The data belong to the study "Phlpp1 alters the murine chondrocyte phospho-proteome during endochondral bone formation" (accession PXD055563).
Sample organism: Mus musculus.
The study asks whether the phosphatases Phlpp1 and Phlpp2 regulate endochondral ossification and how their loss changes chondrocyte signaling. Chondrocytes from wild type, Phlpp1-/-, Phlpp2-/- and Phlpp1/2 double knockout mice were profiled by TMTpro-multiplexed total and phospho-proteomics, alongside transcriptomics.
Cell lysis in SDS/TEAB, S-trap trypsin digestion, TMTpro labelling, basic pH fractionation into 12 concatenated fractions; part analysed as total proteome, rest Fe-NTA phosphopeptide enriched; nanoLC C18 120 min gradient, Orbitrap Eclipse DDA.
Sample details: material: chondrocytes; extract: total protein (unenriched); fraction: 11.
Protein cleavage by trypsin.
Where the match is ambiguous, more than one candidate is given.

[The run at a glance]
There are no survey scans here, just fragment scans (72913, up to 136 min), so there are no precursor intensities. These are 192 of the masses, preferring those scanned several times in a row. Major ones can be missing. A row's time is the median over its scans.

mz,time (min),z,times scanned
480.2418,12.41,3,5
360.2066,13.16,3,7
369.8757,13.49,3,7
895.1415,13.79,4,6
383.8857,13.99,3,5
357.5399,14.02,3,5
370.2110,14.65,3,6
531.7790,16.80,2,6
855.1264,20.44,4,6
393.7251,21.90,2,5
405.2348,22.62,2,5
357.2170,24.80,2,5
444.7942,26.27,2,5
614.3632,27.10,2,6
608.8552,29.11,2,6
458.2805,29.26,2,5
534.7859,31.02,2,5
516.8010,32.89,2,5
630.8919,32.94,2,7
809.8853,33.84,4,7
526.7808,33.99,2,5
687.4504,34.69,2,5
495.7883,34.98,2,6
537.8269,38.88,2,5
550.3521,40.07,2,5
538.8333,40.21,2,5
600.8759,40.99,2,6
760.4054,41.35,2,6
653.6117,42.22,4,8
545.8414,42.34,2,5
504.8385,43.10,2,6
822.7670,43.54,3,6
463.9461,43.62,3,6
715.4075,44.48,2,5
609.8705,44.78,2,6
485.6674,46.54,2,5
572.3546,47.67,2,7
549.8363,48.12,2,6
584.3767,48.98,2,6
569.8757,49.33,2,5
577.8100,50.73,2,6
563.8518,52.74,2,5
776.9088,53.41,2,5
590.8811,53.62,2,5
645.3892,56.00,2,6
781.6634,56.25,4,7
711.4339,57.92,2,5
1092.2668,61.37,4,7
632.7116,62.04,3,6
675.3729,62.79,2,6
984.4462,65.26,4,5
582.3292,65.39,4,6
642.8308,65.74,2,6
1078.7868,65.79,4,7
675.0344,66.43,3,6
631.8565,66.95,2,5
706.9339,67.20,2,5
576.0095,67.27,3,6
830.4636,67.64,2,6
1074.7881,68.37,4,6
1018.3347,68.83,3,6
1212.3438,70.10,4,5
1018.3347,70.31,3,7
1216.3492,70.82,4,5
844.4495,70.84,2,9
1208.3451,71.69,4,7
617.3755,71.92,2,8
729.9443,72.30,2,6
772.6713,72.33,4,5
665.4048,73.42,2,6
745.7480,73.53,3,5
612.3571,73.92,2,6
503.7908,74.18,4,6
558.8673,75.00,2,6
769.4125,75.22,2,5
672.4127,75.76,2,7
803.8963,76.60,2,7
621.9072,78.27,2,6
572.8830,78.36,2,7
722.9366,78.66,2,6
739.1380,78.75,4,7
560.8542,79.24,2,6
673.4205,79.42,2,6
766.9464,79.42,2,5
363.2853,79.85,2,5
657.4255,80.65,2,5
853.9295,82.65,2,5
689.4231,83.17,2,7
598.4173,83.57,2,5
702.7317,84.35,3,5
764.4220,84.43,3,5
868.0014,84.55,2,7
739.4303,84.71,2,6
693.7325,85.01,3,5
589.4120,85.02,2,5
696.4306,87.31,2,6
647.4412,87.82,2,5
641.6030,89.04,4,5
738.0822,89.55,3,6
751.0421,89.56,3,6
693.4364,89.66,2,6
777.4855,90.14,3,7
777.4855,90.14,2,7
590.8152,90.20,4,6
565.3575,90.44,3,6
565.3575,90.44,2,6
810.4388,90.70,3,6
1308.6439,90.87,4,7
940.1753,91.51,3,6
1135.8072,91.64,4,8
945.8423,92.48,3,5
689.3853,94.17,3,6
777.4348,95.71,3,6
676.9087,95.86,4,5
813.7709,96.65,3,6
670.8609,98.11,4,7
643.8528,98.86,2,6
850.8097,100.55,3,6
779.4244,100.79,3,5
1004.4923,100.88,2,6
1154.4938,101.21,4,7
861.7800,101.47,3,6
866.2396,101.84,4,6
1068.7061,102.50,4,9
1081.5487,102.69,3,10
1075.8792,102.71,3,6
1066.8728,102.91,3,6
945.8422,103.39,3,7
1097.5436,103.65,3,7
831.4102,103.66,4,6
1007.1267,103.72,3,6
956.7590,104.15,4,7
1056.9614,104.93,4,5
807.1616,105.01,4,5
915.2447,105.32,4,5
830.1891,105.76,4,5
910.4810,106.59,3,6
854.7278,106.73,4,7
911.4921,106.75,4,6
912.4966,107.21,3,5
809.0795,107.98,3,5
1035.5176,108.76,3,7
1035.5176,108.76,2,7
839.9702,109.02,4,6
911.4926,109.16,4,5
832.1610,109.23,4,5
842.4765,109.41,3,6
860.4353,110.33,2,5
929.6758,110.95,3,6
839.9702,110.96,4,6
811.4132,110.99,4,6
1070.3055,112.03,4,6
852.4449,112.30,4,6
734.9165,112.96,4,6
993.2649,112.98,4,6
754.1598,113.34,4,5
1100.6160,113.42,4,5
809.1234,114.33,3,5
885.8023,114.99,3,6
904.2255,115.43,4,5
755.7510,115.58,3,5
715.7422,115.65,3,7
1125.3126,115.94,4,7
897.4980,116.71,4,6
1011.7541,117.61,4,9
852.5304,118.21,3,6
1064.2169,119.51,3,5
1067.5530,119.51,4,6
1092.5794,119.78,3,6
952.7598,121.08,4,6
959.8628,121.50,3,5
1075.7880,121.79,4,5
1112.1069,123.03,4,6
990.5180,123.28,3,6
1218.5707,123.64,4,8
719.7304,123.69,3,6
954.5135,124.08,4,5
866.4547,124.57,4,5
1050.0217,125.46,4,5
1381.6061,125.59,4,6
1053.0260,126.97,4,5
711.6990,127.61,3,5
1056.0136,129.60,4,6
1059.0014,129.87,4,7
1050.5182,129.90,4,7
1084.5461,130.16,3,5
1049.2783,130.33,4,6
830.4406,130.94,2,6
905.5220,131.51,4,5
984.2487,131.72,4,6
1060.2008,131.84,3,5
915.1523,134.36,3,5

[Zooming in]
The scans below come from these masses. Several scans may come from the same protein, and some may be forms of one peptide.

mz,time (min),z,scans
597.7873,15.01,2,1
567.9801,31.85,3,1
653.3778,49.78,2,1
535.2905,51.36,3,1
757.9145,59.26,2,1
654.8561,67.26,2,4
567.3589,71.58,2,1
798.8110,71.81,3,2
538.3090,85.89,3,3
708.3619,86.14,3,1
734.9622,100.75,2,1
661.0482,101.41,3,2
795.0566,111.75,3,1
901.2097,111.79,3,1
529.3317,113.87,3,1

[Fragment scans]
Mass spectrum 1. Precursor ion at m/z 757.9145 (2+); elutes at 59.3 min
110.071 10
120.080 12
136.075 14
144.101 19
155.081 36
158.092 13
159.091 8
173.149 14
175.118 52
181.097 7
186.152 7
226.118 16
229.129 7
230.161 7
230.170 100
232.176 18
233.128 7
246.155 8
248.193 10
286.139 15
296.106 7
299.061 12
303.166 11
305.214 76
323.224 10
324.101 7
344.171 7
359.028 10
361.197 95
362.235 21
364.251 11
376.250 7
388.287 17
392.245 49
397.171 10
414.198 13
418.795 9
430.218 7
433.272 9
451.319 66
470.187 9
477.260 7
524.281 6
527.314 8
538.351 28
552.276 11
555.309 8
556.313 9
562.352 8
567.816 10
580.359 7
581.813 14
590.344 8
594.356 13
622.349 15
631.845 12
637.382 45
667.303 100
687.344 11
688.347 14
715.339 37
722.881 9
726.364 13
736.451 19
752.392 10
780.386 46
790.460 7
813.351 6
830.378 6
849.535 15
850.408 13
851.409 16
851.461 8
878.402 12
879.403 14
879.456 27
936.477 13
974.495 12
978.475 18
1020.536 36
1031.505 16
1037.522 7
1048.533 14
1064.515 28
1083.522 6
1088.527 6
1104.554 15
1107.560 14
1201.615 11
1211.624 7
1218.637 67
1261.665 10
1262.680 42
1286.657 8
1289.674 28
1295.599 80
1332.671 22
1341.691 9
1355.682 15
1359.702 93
Matches:
1. (tmtpro)-SYC(cam)YVSK(tmtpro), probability 80%
Source protein: Isopentenyl-diphosphate Delta-isomerase 1 (Idi1, P58044), if the peptide is right
Peak assignments: {"imm(Y)": 136.075, "tag ion": 305.214, "a1": 364.251, "b1": 392.245, "y1": 451.319, "a2": 527.314, "y2": 538.351, "b2": 555.309, "a3": 687.344, "b3": 715.339, "a4": 850.408, "b4": 878.402}

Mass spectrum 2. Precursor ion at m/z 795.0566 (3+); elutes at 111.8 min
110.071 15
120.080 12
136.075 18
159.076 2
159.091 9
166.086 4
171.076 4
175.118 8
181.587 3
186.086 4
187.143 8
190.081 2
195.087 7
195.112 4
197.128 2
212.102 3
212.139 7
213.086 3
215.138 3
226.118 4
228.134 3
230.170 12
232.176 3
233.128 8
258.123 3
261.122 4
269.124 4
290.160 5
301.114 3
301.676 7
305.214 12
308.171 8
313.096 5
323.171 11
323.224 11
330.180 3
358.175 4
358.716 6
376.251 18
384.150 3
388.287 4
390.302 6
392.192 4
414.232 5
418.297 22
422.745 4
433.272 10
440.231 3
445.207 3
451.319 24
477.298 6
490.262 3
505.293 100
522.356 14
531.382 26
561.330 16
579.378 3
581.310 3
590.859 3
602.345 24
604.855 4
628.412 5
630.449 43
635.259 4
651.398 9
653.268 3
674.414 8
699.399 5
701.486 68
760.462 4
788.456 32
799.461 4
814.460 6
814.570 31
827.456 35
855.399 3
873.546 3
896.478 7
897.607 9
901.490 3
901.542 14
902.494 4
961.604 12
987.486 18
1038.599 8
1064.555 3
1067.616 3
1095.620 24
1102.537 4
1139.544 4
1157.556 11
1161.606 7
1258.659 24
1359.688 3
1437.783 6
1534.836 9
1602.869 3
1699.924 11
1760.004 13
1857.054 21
Matches:
1. (tmtpro)-AEPPQC(cam)TSLAWSADGQTLF, probability 90%
Source protein: Small ribosomal subunit protein RACK1 (Rack1, P68040)
Peak assignments: {"imm(F)": 120.080, "imm(W)": 159.091, "y1": 166.086, "int(DGQ)": 301.114, "tag ion": 305.214, "int(PPQ)": 323.171, "b1": 376.251, "a2": 477.298, "y4-H2O": 490.262, "b2": 505.293, "b3": 602.345, "b4": 699.399, "a5": 799.461, "b5": 827.456, "b6": 987.486, "b8-H2O": 1157.556, "b10": 1359.688}

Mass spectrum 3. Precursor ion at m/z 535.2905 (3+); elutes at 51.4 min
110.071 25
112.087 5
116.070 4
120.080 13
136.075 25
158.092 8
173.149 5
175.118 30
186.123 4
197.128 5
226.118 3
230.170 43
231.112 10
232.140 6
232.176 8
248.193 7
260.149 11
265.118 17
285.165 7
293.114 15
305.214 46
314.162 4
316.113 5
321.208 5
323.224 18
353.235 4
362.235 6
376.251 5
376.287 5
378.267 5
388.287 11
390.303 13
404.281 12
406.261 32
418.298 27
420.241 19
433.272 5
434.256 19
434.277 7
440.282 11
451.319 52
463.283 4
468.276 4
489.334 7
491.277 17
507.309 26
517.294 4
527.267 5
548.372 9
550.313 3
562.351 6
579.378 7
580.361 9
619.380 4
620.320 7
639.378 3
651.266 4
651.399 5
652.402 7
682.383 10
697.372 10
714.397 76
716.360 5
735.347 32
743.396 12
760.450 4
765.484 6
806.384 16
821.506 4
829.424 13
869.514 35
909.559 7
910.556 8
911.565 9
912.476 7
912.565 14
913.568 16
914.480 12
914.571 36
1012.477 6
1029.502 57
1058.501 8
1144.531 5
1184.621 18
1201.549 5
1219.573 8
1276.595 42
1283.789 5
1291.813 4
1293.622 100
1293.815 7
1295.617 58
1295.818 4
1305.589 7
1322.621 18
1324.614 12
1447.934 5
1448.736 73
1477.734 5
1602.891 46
Matches:
1. (tmtpro)-DEADFRDK(tmtpro), probability 80%
Source protein: Integrin alpha-IIb (Itga2b, Q9QUM0), if the peptide is right
Peak assignments: {"imm(R-NH3)": 112.087, "imm(F)": 120.080, "tag ion": 305.214, "b1": 420.241, "y1": 451.319, "b3": 620.320, "b4": 735.347, "y4": 869.514, "y7": 1184.621}

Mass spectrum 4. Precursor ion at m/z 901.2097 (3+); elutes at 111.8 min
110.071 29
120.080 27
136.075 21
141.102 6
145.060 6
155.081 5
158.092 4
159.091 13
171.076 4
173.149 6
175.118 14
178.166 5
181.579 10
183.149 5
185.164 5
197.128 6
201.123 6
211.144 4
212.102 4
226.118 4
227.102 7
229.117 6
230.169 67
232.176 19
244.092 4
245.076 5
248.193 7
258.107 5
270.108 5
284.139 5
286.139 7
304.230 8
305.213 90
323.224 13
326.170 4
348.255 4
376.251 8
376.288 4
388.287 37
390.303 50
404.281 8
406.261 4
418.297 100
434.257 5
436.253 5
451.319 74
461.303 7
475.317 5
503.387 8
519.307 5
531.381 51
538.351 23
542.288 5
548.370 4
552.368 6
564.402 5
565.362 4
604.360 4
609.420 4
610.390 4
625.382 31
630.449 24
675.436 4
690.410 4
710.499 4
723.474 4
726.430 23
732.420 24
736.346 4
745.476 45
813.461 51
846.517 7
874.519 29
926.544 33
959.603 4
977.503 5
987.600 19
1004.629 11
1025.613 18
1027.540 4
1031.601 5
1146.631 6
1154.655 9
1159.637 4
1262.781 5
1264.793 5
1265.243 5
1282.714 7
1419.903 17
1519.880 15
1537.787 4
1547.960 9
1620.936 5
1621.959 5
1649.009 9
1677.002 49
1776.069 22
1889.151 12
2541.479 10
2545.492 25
Matches:
1. (tmtpro)-IIVDELK(tmtpro)QEVISTSSK(tmtpro), probability 99%
Source protein: Small ribosomal subunit protein RACK1 (Rack1, P68040)
Peak assignments: {"int(IS)": 201.123, "int(EV)": 229.117, "int(DE)": 245.076, "int(QE)": 258.107, "tag ion": 305.213, "a1": 390.303, "b1": 418.297, "y1": 451.319, "a2": 503.387, "b2": 531.381, "y2": 538.351, "y3": 625.382, "b3": 630.449, "int(ELK(tmtpro))": 675.436, "int(K(tmtpro)QE)": 690.410, "y4": 726.430, "b4": 745.476, "y5": 813.461, "b5": 874.519, "y6": 926.544, "a6": 959.603, "b6": 987.600, "y7": 1025.613, "y8": 1154.655, "y9": 1282.714, "b7": 1419.903, "b8": 1547.960, "a9": 1649.009, "b9": 1677.002, "b10": 1776.069, "b11": 1889.151}

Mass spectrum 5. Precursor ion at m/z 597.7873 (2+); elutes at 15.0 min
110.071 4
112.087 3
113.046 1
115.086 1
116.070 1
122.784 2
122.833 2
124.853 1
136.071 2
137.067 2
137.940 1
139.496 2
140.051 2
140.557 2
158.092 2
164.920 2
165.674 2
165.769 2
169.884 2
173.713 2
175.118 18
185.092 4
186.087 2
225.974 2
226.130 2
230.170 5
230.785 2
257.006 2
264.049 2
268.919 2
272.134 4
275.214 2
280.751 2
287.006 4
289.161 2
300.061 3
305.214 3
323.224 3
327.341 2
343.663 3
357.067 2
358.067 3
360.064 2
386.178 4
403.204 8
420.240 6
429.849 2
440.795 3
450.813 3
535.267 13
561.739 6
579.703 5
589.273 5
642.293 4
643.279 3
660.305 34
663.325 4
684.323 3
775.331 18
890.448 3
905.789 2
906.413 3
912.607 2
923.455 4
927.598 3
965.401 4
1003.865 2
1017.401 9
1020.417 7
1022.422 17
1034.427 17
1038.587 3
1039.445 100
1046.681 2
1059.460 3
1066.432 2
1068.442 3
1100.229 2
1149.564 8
Matches:
1. (tmtpro)-DDQENNR, probability 99%
Source protein: Rho GTPase-activating protein 7 (Dlc1, E9PXD2)
Peak assignments: {"imm(R-NH3)": 112.087, "y1-NH3": 158.092, "y1": 175.118, "y2-NH3": 272.134, "y2": 289.161, "tag ion": 305.214, "y3-NH3": 386.178, "y3": 403.204, "b1": 420.240, "b2": 535.267, "precursor-NH3²⁺": 589.273, "y5-H2O": 642.293, "y5-NH3": 643.279, "y5": 660.305, "b3": 663.325, "y6": 775.331, "b5": 906.413}

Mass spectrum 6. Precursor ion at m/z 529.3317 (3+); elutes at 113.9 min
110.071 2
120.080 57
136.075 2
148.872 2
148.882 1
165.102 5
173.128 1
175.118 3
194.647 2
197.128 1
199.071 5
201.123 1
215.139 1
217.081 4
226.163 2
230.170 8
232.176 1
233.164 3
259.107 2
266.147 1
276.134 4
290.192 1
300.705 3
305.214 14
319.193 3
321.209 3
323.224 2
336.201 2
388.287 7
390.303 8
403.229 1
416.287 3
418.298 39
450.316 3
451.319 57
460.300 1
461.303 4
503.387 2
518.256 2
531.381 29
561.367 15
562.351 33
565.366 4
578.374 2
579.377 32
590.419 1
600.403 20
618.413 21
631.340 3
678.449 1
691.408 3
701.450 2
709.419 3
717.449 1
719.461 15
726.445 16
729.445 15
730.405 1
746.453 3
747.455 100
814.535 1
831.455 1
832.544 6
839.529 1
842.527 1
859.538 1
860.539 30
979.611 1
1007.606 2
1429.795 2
Matches:
1. (tmtpro)-LISELFQK(tmtpro), probability 99%
Source protein: Protein polybromo-1 (Pbrm1, Q8BSQ9)
Peak assignments: {"imm(F)": 120.080, "int(IS-CO)": 173.128, "int(SE-H2O)": 199.071, "int(IS)": 201.123, "int(SE)": 217.081, "y1²⁺": 226.163, "int(FQ)": 276.134, "y2²⁺": 290.192, "tag ion": 305.214, "a1": 390.303, "b1": 418.298, "y1": 451.319, "a2": 503.387, "int(ELFQ)": 518.256, "b2": 531.381, "y2-H2O": 561.367, "y2-NH3": 562.351, "y2": 579.377, "a3": 590.419, "b3-H2O": 600.403, "b3": 618.413, "y3-NH3": 709.419, "a4": 719.461, "y3": 726.445, "b4-H2O": 729.445, "b4": 747.455, "a5": 832.544, "y4": 839.529, "b5-H2O": 842.527, "b5": 860.539, "a6": 979.611, "b6": 1007.606}

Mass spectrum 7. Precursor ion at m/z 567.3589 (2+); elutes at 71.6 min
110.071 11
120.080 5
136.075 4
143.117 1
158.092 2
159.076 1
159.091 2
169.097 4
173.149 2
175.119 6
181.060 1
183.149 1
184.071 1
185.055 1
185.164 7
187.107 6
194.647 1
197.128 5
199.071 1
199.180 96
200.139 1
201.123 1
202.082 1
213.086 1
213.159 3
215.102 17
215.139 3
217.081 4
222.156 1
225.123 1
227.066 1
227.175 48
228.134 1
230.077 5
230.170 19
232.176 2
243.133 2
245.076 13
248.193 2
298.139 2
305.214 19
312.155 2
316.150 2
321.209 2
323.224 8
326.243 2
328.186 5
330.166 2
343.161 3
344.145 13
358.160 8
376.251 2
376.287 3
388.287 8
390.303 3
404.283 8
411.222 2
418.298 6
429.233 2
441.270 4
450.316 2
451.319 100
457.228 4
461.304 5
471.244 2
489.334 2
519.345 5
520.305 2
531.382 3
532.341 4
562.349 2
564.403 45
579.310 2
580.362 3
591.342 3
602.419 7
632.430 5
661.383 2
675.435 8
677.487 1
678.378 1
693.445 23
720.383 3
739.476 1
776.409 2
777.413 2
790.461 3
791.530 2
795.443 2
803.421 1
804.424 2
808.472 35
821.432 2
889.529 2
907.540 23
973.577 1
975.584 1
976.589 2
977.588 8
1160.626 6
Matches:
1. IIVDELK(tmtpro), probability 95%
Source protein: Small ribosomal subunit protein RACK1 (Rack1, P68040) (or a close relative)
Peak assignments: {"int(IV-CO)": 185.164, "int(VD-CO)": 187.107, "a2": 199.180, "int(IV)": 213.159, "int(VD)": 215.102, "int(EL-CO)": 215.139, "int(DE-CO)": 217.081, "int(EL-H2O)": 225.123, "int(DE-H2O)": 227.066, "b2": 227.175, "int(EL)": 243.133, "int(DE)": 245.076, "tag ion": 305.214, "b3": 326.243, "int(IVD)": 328.186, "int(VDE)": 344.145, "int(DEL)": 358.160, "b4": 441.270, "y1": 451.319, "int(IVDE)": 457.228, "y2": 564.403, "y3-H2O": 675.435, "y3": 693.445, "y4-H2O": 790.461, "y4": 808.472, "y5-H2O": 889.529, "y5": 907.540}

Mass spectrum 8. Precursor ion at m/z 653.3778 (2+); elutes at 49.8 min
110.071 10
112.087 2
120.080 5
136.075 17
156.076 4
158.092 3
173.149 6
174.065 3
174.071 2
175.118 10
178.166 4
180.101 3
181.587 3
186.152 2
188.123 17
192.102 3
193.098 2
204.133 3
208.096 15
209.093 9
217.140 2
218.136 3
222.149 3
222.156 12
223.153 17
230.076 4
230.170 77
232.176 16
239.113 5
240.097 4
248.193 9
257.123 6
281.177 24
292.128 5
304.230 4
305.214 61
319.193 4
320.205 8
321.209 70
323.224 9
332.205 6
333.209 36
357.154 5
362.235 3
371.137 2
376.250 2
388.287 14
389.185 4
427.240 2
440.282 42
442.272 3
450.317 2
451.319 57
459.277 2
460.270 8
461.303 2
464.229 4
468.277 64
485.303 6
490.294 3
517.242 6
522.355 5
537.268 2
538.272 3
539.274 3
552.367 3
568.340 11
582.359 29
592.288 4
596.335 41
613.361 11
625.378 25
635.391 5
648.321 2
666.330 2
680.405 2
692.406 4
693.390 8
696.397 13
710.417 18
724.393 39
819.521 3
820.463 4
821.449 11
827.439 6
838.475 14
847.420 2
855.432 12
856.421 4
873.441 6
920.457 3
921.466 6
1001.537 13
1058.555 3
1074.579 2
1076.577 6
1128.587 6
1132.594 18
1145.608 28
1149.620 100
Matches: not identified

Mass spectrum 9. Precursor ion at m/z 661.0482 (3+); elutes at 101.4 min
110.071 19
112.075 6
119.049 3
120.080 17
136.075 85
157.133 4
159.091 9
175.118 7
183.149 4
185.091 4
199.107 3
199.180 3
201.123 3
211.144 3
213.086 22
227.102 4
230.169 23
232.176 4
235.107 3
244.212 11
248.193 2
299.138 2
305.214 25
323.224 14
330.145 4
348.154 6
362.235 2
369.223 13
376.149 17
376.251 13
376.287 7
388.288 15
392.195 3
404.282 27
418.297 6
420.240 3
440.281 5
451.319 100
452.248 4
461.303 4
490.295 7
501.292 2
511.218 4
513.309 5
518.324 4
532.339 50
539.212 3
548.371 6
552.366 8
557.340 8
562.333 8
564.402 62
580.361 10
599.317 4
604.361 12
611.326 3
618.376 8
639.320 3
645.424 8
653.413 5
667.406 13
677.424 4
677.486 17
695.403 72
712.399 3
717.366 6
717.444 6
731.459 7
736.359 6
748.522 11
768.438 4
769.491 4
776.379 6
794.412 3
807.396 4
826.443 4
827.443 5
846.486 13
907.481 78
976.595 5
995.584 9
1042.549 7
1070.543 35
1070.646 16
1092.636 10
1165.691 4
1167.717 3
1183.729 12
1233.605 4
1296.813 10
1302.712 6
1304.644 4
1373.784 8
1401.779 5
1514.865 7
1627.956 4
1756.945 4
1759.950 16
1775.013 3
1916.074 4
Matches:
1. (tmtpro)-VQYPDYYAIIK(tmtpro), probability 99%
Source protein: Protein polybromo-1 (Pbrm1, Q8BSQ9)
Peak assignments: {"imm(Y)": 136.075, "int(PD-CO)": 185.091, "int(PD)": 213.086, "int(YA)": 235.107, "tag ion": 305.214, "int(YPD)": 376.149, "a1": 376.287, "b1": 404.282, "y1": 451.319, "b2": 532.339, "int(YPDY)": 539.212, "y2": 564.402, "a3": 667.406, "y3": 677.486, "b3": 695.403, "y4": 748.522, "b5": 907.481, "a6": 1042.549, "b6": 1070.543, "b7": 1233.605, "b8": 1304.644}

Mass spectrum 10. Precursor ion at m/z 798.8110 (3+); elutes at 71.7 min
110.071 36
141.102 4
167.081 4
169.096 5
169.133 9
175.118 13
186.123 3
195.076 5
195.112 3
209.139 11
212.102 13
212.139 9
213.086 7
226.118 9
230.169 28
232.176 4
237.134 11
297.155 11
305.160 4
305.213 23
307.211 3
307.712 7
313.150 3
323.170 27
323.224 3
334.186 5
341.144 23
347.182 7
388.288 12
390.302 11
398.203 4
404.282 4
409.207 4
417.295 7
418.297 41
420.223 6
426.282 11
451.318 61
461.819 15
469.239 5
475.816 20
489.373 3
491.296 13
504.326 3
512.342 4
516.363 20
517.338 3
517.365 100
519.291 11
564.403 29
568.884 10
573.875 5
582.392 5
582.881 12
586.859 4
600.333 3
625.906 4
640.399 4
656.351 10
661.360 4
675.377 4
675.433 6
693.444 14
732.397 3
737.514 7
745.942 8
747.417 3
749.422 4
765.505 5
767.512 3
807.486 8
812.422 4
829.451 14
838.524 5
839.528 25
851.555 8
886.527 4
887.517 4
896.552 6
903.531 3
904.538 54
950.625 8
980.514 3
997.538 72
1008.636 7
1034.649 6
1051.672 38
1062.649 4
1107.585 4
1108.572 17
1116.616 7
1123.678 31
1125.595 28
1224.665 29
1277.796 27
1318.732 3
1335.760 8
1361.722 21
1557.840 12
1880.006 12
Matches:
1. (tmtpro)-K(tmtpro)NVTLNPDPNEIK(tmtpro), probability 99%
Source protein: Isopentenyl-diphosphate Delta-isomerase 1 (Idi1, P58044)
Peak assignments: {"tag ion": 305.213, "int(PNE)": 341.144, "b2²⁺": 426.282, "y1": 451.318, "b3²⁺": 475.816, "b4-H2O²⁺": 517.338, "y2": 564.403, "b5-H2O²⁺": 573.875, "b5²⁺": 582.881, "y3-H2O": 675.433, "y3": 693.444, "b1": 737.514, "b8²⁺": 745.942, "y4": 807.486, "y12²⁺": 829.451, "b2": 851.555, "y5-H2O": 886.527, "y5-NH3": 887.517, "y5": 904.538, "b3": 950.625, "b4-NH3": 1034.649, "b4": 1051.672, "y7": 1116.616}

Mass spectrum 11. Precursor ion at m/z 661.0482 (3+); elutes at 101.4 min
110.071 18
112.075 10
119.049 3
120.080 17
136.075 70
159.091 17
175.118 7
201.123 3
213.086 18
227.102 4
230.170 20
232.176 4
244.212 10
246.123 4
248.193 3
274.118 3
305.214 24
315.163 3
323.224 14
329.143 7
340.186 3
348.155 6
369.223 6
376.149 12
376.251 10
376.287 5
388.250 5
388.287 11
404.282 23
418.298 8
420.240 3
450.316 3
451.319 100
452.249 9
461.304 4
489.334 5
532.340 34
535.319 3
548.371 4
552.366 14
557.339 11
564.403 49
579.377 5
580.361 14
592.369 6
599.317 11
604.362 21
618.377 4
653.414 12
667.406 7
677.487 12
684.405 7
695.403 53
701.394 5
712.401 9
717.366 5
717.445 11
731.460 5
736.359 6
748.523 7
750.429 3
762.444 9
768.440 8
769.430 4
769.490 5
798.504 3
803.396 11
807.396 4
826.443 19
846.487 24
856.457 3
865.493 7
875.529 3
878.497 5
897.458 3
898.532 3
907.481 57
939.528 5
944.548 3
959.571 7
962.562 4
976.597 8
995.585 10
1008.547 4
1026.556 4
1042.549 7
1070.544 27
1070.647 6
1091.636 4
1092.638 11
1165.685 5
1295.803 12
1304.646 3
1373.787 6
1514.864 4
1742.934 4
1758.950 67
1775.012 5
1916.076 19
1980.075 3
The same precursor as scan 9 and at about the same time. Shared peaks include scan 9's b3, b5, b6, b8, y1, y2, y3 and y4.
Matches:
1. (tmtpro)-VQYPDYYAIIK(tmtpro), probability 99%
Source protein: Protein polybromo-1 (Pbrm1, Q8BSQ9)
Peak assignments: {"imm(Y)": 136.075, "tag ion": 305.214, "int(YPD)": 376.149, "a1": 376.287, "b1": 404.282, "y1": 451.319, "b2": 532.340, "y2": 564.403, "a3": 667.406, "y3": 677.487, "b3": 695.403, "y4": 748.523, "b5": 907.481, "a6": 1042.549, "b6": 1070.544, "b8": 1304.646}

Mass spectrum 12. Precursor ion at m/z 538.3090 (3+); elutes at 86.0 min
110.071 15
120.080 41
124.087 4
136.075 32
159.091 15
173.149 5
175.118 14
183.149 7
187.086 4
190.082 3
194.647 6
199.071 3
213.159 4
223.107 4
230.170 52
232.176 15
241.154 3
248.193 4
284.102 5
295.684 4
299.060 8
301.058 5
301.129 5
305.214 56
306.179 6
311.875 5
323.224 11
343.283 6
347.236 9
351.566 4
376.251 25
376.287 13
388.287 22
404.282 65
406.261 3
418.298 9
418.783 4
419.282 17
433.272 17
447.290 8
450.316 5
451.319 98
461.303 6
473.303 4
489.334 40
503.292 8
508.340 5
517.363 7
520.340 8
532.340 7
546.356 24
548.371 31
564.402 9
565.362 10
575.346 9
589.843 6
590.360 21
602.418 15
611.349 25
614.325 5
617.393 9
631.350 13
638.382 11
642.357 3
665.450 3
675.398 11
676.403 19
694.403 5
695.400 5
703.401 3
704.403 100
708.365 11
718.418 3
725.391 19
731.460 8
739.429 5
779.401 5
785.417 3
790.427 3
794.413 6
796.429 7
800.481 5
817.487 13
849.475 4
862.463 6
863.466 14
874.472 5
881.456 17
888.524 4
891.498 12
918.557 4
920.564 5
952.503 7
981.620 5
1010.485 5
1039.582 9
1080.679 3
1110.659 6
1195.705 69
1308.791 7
Matches:
1. (tmtpro)-VWNLANC(cam)K(tmtpro), probability 99%
Source protein: Small ribosomal subunit protein RACK1 (Rack1, P68040)
Peak assignments: {"imm(W)": 159.091, "tag ion": 305.214, "y2²⁺": 306.179, "a1": 376.287, "b1": 404.282, "y1": 451.319, "b2": 590.360, "y2": 611.349, "a3": 676.403, "b3": 704.403, "y3-NH3": 708.365, "y3": 725.391, "y4-NH3": 779.401, "y4": 796.429, "b4": 817.487, "b5": 888.524}

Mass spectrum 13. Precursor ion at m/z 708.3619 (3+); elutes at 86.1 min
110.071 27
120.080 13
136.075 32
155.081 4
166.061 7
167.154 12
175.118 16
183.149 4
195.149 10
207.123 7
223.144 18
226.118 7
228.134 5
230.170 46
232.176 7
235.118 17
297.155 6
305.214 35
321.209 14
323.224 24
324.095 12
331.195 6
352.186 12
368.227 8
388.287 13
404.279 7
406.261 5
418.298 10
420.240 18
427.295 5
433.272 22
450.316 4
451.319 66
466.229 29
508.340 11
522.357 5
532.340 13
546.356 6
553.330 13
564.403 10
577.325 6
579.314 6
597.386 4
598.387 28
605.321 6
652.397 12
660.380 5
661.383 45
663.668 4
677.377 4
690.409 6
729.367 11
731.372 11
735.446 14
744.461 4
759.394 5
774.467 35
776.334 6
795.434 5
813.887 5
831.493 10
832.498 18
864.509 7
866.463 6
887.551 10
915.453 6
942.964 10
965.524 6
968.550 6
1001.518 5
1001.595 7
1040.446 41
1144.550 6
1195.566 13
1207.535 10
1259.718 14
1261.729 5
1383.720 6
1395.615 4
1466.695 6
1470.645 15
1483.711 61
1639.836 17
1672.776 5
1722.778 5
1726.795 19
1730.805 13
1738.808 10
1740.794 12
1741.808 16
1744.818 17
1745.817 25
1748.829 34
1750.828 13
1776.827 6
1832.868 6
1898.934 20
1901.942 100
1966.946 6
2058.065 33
Matches:
1. (tmtpro)-DGQAM(ox)LWDLNEGK(tmtpro) and a sodium ion in place of a proton (+21.982 Da), position not fixed by the fragments, probability 25%
Source protein: Small ribosomal subunit protein RACK1 (Rack1, P68040), if the peptide is right
Peak assignments: {"tag ion": 305.214, "b1": 420.240, "y1": 451.319, "y2": 508.340, "a3": 577.325, "b3": 605.321, "b5-CH4SO": 759.394, "y6": 1001.518, "y9-CH4SO": 1383.720, "y12-CH4SO": 1639.836}

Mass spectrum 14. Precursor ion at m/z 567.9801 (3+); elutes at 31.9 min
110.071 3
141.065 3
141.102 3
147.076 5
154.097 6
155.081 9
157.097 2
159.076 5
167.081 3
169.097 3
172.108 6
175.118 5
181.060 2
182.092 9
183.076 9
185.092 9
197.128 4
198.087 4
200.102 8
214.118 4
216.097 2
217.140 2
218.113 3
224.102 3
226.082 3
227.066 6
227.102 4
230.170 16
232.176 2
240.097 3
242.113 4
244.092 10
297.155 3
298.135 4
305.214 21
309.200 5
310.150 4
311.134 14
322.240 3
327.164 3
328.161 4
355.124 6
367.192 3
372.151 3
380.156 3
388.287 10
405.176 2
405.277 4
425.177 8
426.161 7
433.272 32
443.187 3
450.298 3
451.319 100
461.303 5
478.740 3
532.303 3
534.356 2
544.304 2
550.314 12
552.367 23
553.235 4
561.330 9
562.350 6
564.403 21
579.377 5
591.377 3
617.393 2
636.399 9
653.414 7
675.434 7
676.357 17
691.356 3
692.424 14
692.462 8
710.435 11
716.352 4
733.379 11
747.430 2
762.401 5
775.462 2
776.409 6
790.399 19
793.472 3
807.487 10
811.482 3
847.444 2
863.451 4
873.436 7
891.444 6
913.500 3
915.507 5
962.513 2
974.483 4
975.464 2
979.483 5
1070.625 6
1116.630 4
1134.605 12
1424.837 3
Matches:
1. (tmtpro)-QQDGGTTGTTK(tmtpro), probability 99%
Source protein: Set1/Ash2 histone methyltransferase complex subunit ASH2 (Ash2l, Q91X20)
Peak assignments: {"int(GT-H2O)": 141.065, "int(GT)": 159.076, "int(GGT-H2O)": 198.087, "int(GGT)": 216.097, "int(QD)": 244.092, "tag ion": 305.214, "a1": 405.277, "b1": 433.272, "y1": 451.319, "y2-H2O": 534.356, "b2-NH3": 544.304, "y2": 552.367, "b2": 561.330, "y3": 653.414, "b3": 676.357, "y4-H2O": 692.424, "y4": 710.435, "b4-NH3": 716.352, "b4": 733.379, "a5": 762.401, "b5": 790.399, "y5-H2O": 793.472, "y5": 811.482, "a6": 863.451, "b6-H2O": 873.436, "b6": 891.444, "b7-H2O": 974.483, "b7-NH3": 975.464}

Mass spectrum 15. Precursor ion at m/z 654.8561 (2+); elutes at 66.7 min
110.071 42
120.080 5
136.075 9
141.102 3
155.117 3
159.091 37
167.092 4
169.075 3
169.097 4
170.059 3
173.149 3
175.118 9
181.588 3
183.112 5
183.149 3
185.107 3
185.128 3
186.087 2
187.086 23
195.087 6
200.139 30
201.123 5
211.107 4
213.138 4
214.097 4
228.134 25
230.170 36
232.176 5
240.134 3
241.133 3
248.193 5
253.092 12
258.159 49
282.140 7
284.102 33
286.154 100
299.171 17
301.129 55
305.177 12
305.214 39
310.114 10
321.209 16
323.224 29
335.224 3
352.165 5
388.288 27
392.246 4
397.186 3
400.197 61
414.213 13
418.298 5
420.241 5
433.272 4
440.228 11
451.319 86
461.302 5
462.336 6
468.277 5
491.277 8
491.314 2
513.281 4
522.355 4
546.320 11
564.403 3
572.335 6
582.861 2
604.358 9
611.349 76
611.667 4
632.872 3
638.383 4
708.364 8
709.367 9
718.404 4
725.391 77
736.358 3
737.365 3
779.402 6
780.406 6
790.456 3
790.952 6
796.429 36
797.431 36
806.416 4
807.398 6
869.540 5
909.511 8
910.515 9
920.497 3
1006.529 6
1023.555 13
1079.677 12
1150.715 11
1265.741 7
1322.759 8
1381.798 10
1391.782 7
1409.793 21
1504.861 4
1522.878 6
Compared with scan 12, this peptide measures about 304.21 Da lighter. Shared peaks include scan 12's y1, y2, y3 and y4. Shifted by that mass: scan 12's b2 to 286.154, b3 to 400.197, b4 to 513.281.
Matches:
1. VWNLANC(cam)K(tmtpro), probability 99%
Source protein: Small ribosomal subunit protein RACK1 (Rack1, P68040)
Peak assignments: {"imm(W)": 159.091, "int(LA)": 185.128, "int(AN)": 186.087, "int(NL-CO)": 200.139, "int(NL)": 228.134, "a2": 258.159, "b2": 286.154, "int(NLA)": 299.171, "int(WN)": 301.129, "tag ion": 305.214, "b3": 400.197, "int(WNL)": 414.213, "y1": 451.319, "b4": 513.281, "y2": 611.349, "y3-NH3": 708.364, "y3": 725.391, "y4-NH3": 779.402, "y4-NH3 iso1": 780.406, "y4": 796.429, "y4 iso1": 797.431, "y5": 909.511, "y5 iso1": 910.515, "y6-NH3": 1006.529, "y6": 1023.555}

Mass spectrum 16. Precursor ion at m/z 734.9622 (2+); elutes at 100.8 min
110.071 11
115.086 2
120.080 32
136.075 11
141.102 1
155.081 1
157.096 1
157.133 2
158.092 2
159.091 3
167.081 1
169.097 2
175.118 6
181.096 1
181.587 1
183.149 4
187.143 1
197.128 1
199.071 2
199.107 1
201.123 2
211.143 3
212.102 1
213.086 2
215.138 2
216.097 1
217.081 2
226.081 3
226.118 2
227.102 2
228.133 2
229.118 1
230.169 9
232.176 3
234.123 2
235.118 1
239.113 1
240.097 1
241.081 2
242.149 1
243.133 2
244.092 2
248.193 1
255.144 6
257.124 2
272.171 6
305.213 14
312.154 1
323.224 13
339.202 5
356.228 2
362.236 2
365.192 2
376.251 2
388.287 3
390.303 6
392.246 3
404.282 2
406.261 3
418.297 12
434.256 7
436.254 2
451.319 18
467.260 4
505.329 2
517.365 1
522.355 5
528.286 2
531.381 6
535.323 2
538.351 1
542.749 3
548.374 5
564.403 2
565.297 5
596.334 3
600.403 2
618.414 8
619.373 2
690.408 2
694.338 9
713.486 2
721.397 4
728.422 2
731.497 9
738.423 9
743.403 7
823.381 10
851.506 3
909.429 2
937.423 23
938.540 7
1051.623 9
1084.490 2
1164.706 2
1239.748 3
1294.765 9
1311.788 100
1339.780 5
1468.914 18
Matches:
1. (tmtpro)-LLSLPIQQPR, probability 99%
Source protein: CMP-N-acetylneuraminate-beta-galactosamide-alpha-2,3-sialyltransferase 4 (St3gal4, Q91Y74)
Peak assignments: {"y1-NH3": 158.092, "y1": 175.118, "y2-NH3": 255.144, "y2": 272.171, "tag ion": 305.213, "a1": 390.303, "b1": 418.297, "y4": 528.286, "b2": 531.381, "b3-H2O": 600.403, "b3": 618.414, "b4-H2O": 713.486, "y6-NH3": 721.397, "b4": 731.497, "y6": 738.423, "y7": 851.506, "y8": 938.540, "y9": 1051.623, "precursor": 1468.914}

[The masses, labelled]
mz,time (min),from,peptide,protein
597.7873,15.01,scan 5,(tmtpro)-DDQENNR,Dlc1
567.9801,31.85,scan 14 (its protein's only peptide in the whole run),(tmtpro)-QQDGGTTGTTK(tmtpro),Ash2l (rests on one peptide)
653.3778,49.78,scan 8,unknown,-
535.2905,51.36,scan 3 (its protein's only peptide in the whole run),(tmtpro)-DEADFRDK(tmtpro) (uncertain),"Itga2b, if the peptide is right (rests on one peptide)"
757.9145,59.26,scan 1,(tmtpro)-SYC(cam)YVSK(tmtpro) (uncertain),"Idi1, if the peptide is right"
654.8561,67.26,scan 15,VWNLANC(cam)K(tmtpro),Rack1
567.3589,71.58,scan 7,IIVDELK(tmtpro),Rack1 (or a close relative)
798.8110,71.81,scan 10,(tmtpro)-K(tmtpro)NVTLNPDPNEIK(tmtpro),Idi1
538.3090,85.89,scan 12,(tmtpro)-VWNLANC(cam)K(tmtpro),Rack1
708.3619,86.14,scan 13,"(tmtpro)-DGQAM(ox)LWDLNEGK(tmtpro) plus a sodium ion in place of a proton (+21.982 Da), site not determined (only a guess)","Rack1, if the peptide is right"
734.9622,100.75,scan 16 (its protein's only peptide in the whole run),(tmtpro)-LLSLPIQQPR,St3gal4 (rests on one peptide)
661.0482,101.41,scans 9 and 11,(tmtpro)-VQYPDYYAIIK(tmtpro),Pbrm1
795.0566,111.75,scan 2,(tmtpro)-AEPPQC(cam)TSLAWSADGQTLF,Rack1
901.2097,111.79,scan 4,(tmtpro)-IIVDELK(tmtpro)QEVISTSSK(tmtpro),Rack1
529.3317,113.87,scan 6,(tmtpro)-LISELFQK(tmtpro),Pbrm1

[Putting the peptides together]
- Scans 2, 4, 7, 12 and 15: 4 peptides of Small ribosomal subunit protein RACK1 (Rack1, P68040). These scans cover residues 176-183 and 265-299 of its 317 residues. 1 of the peptides could also come from a close relative. Scan 13 may belong here too.
- Scans 6, 9 and 11: 2 peptides of Protein polybromo-1 (Pbrm1, Q8BSQ9). These scans cover residues 203-210 and 215-225 of its 1634 residues.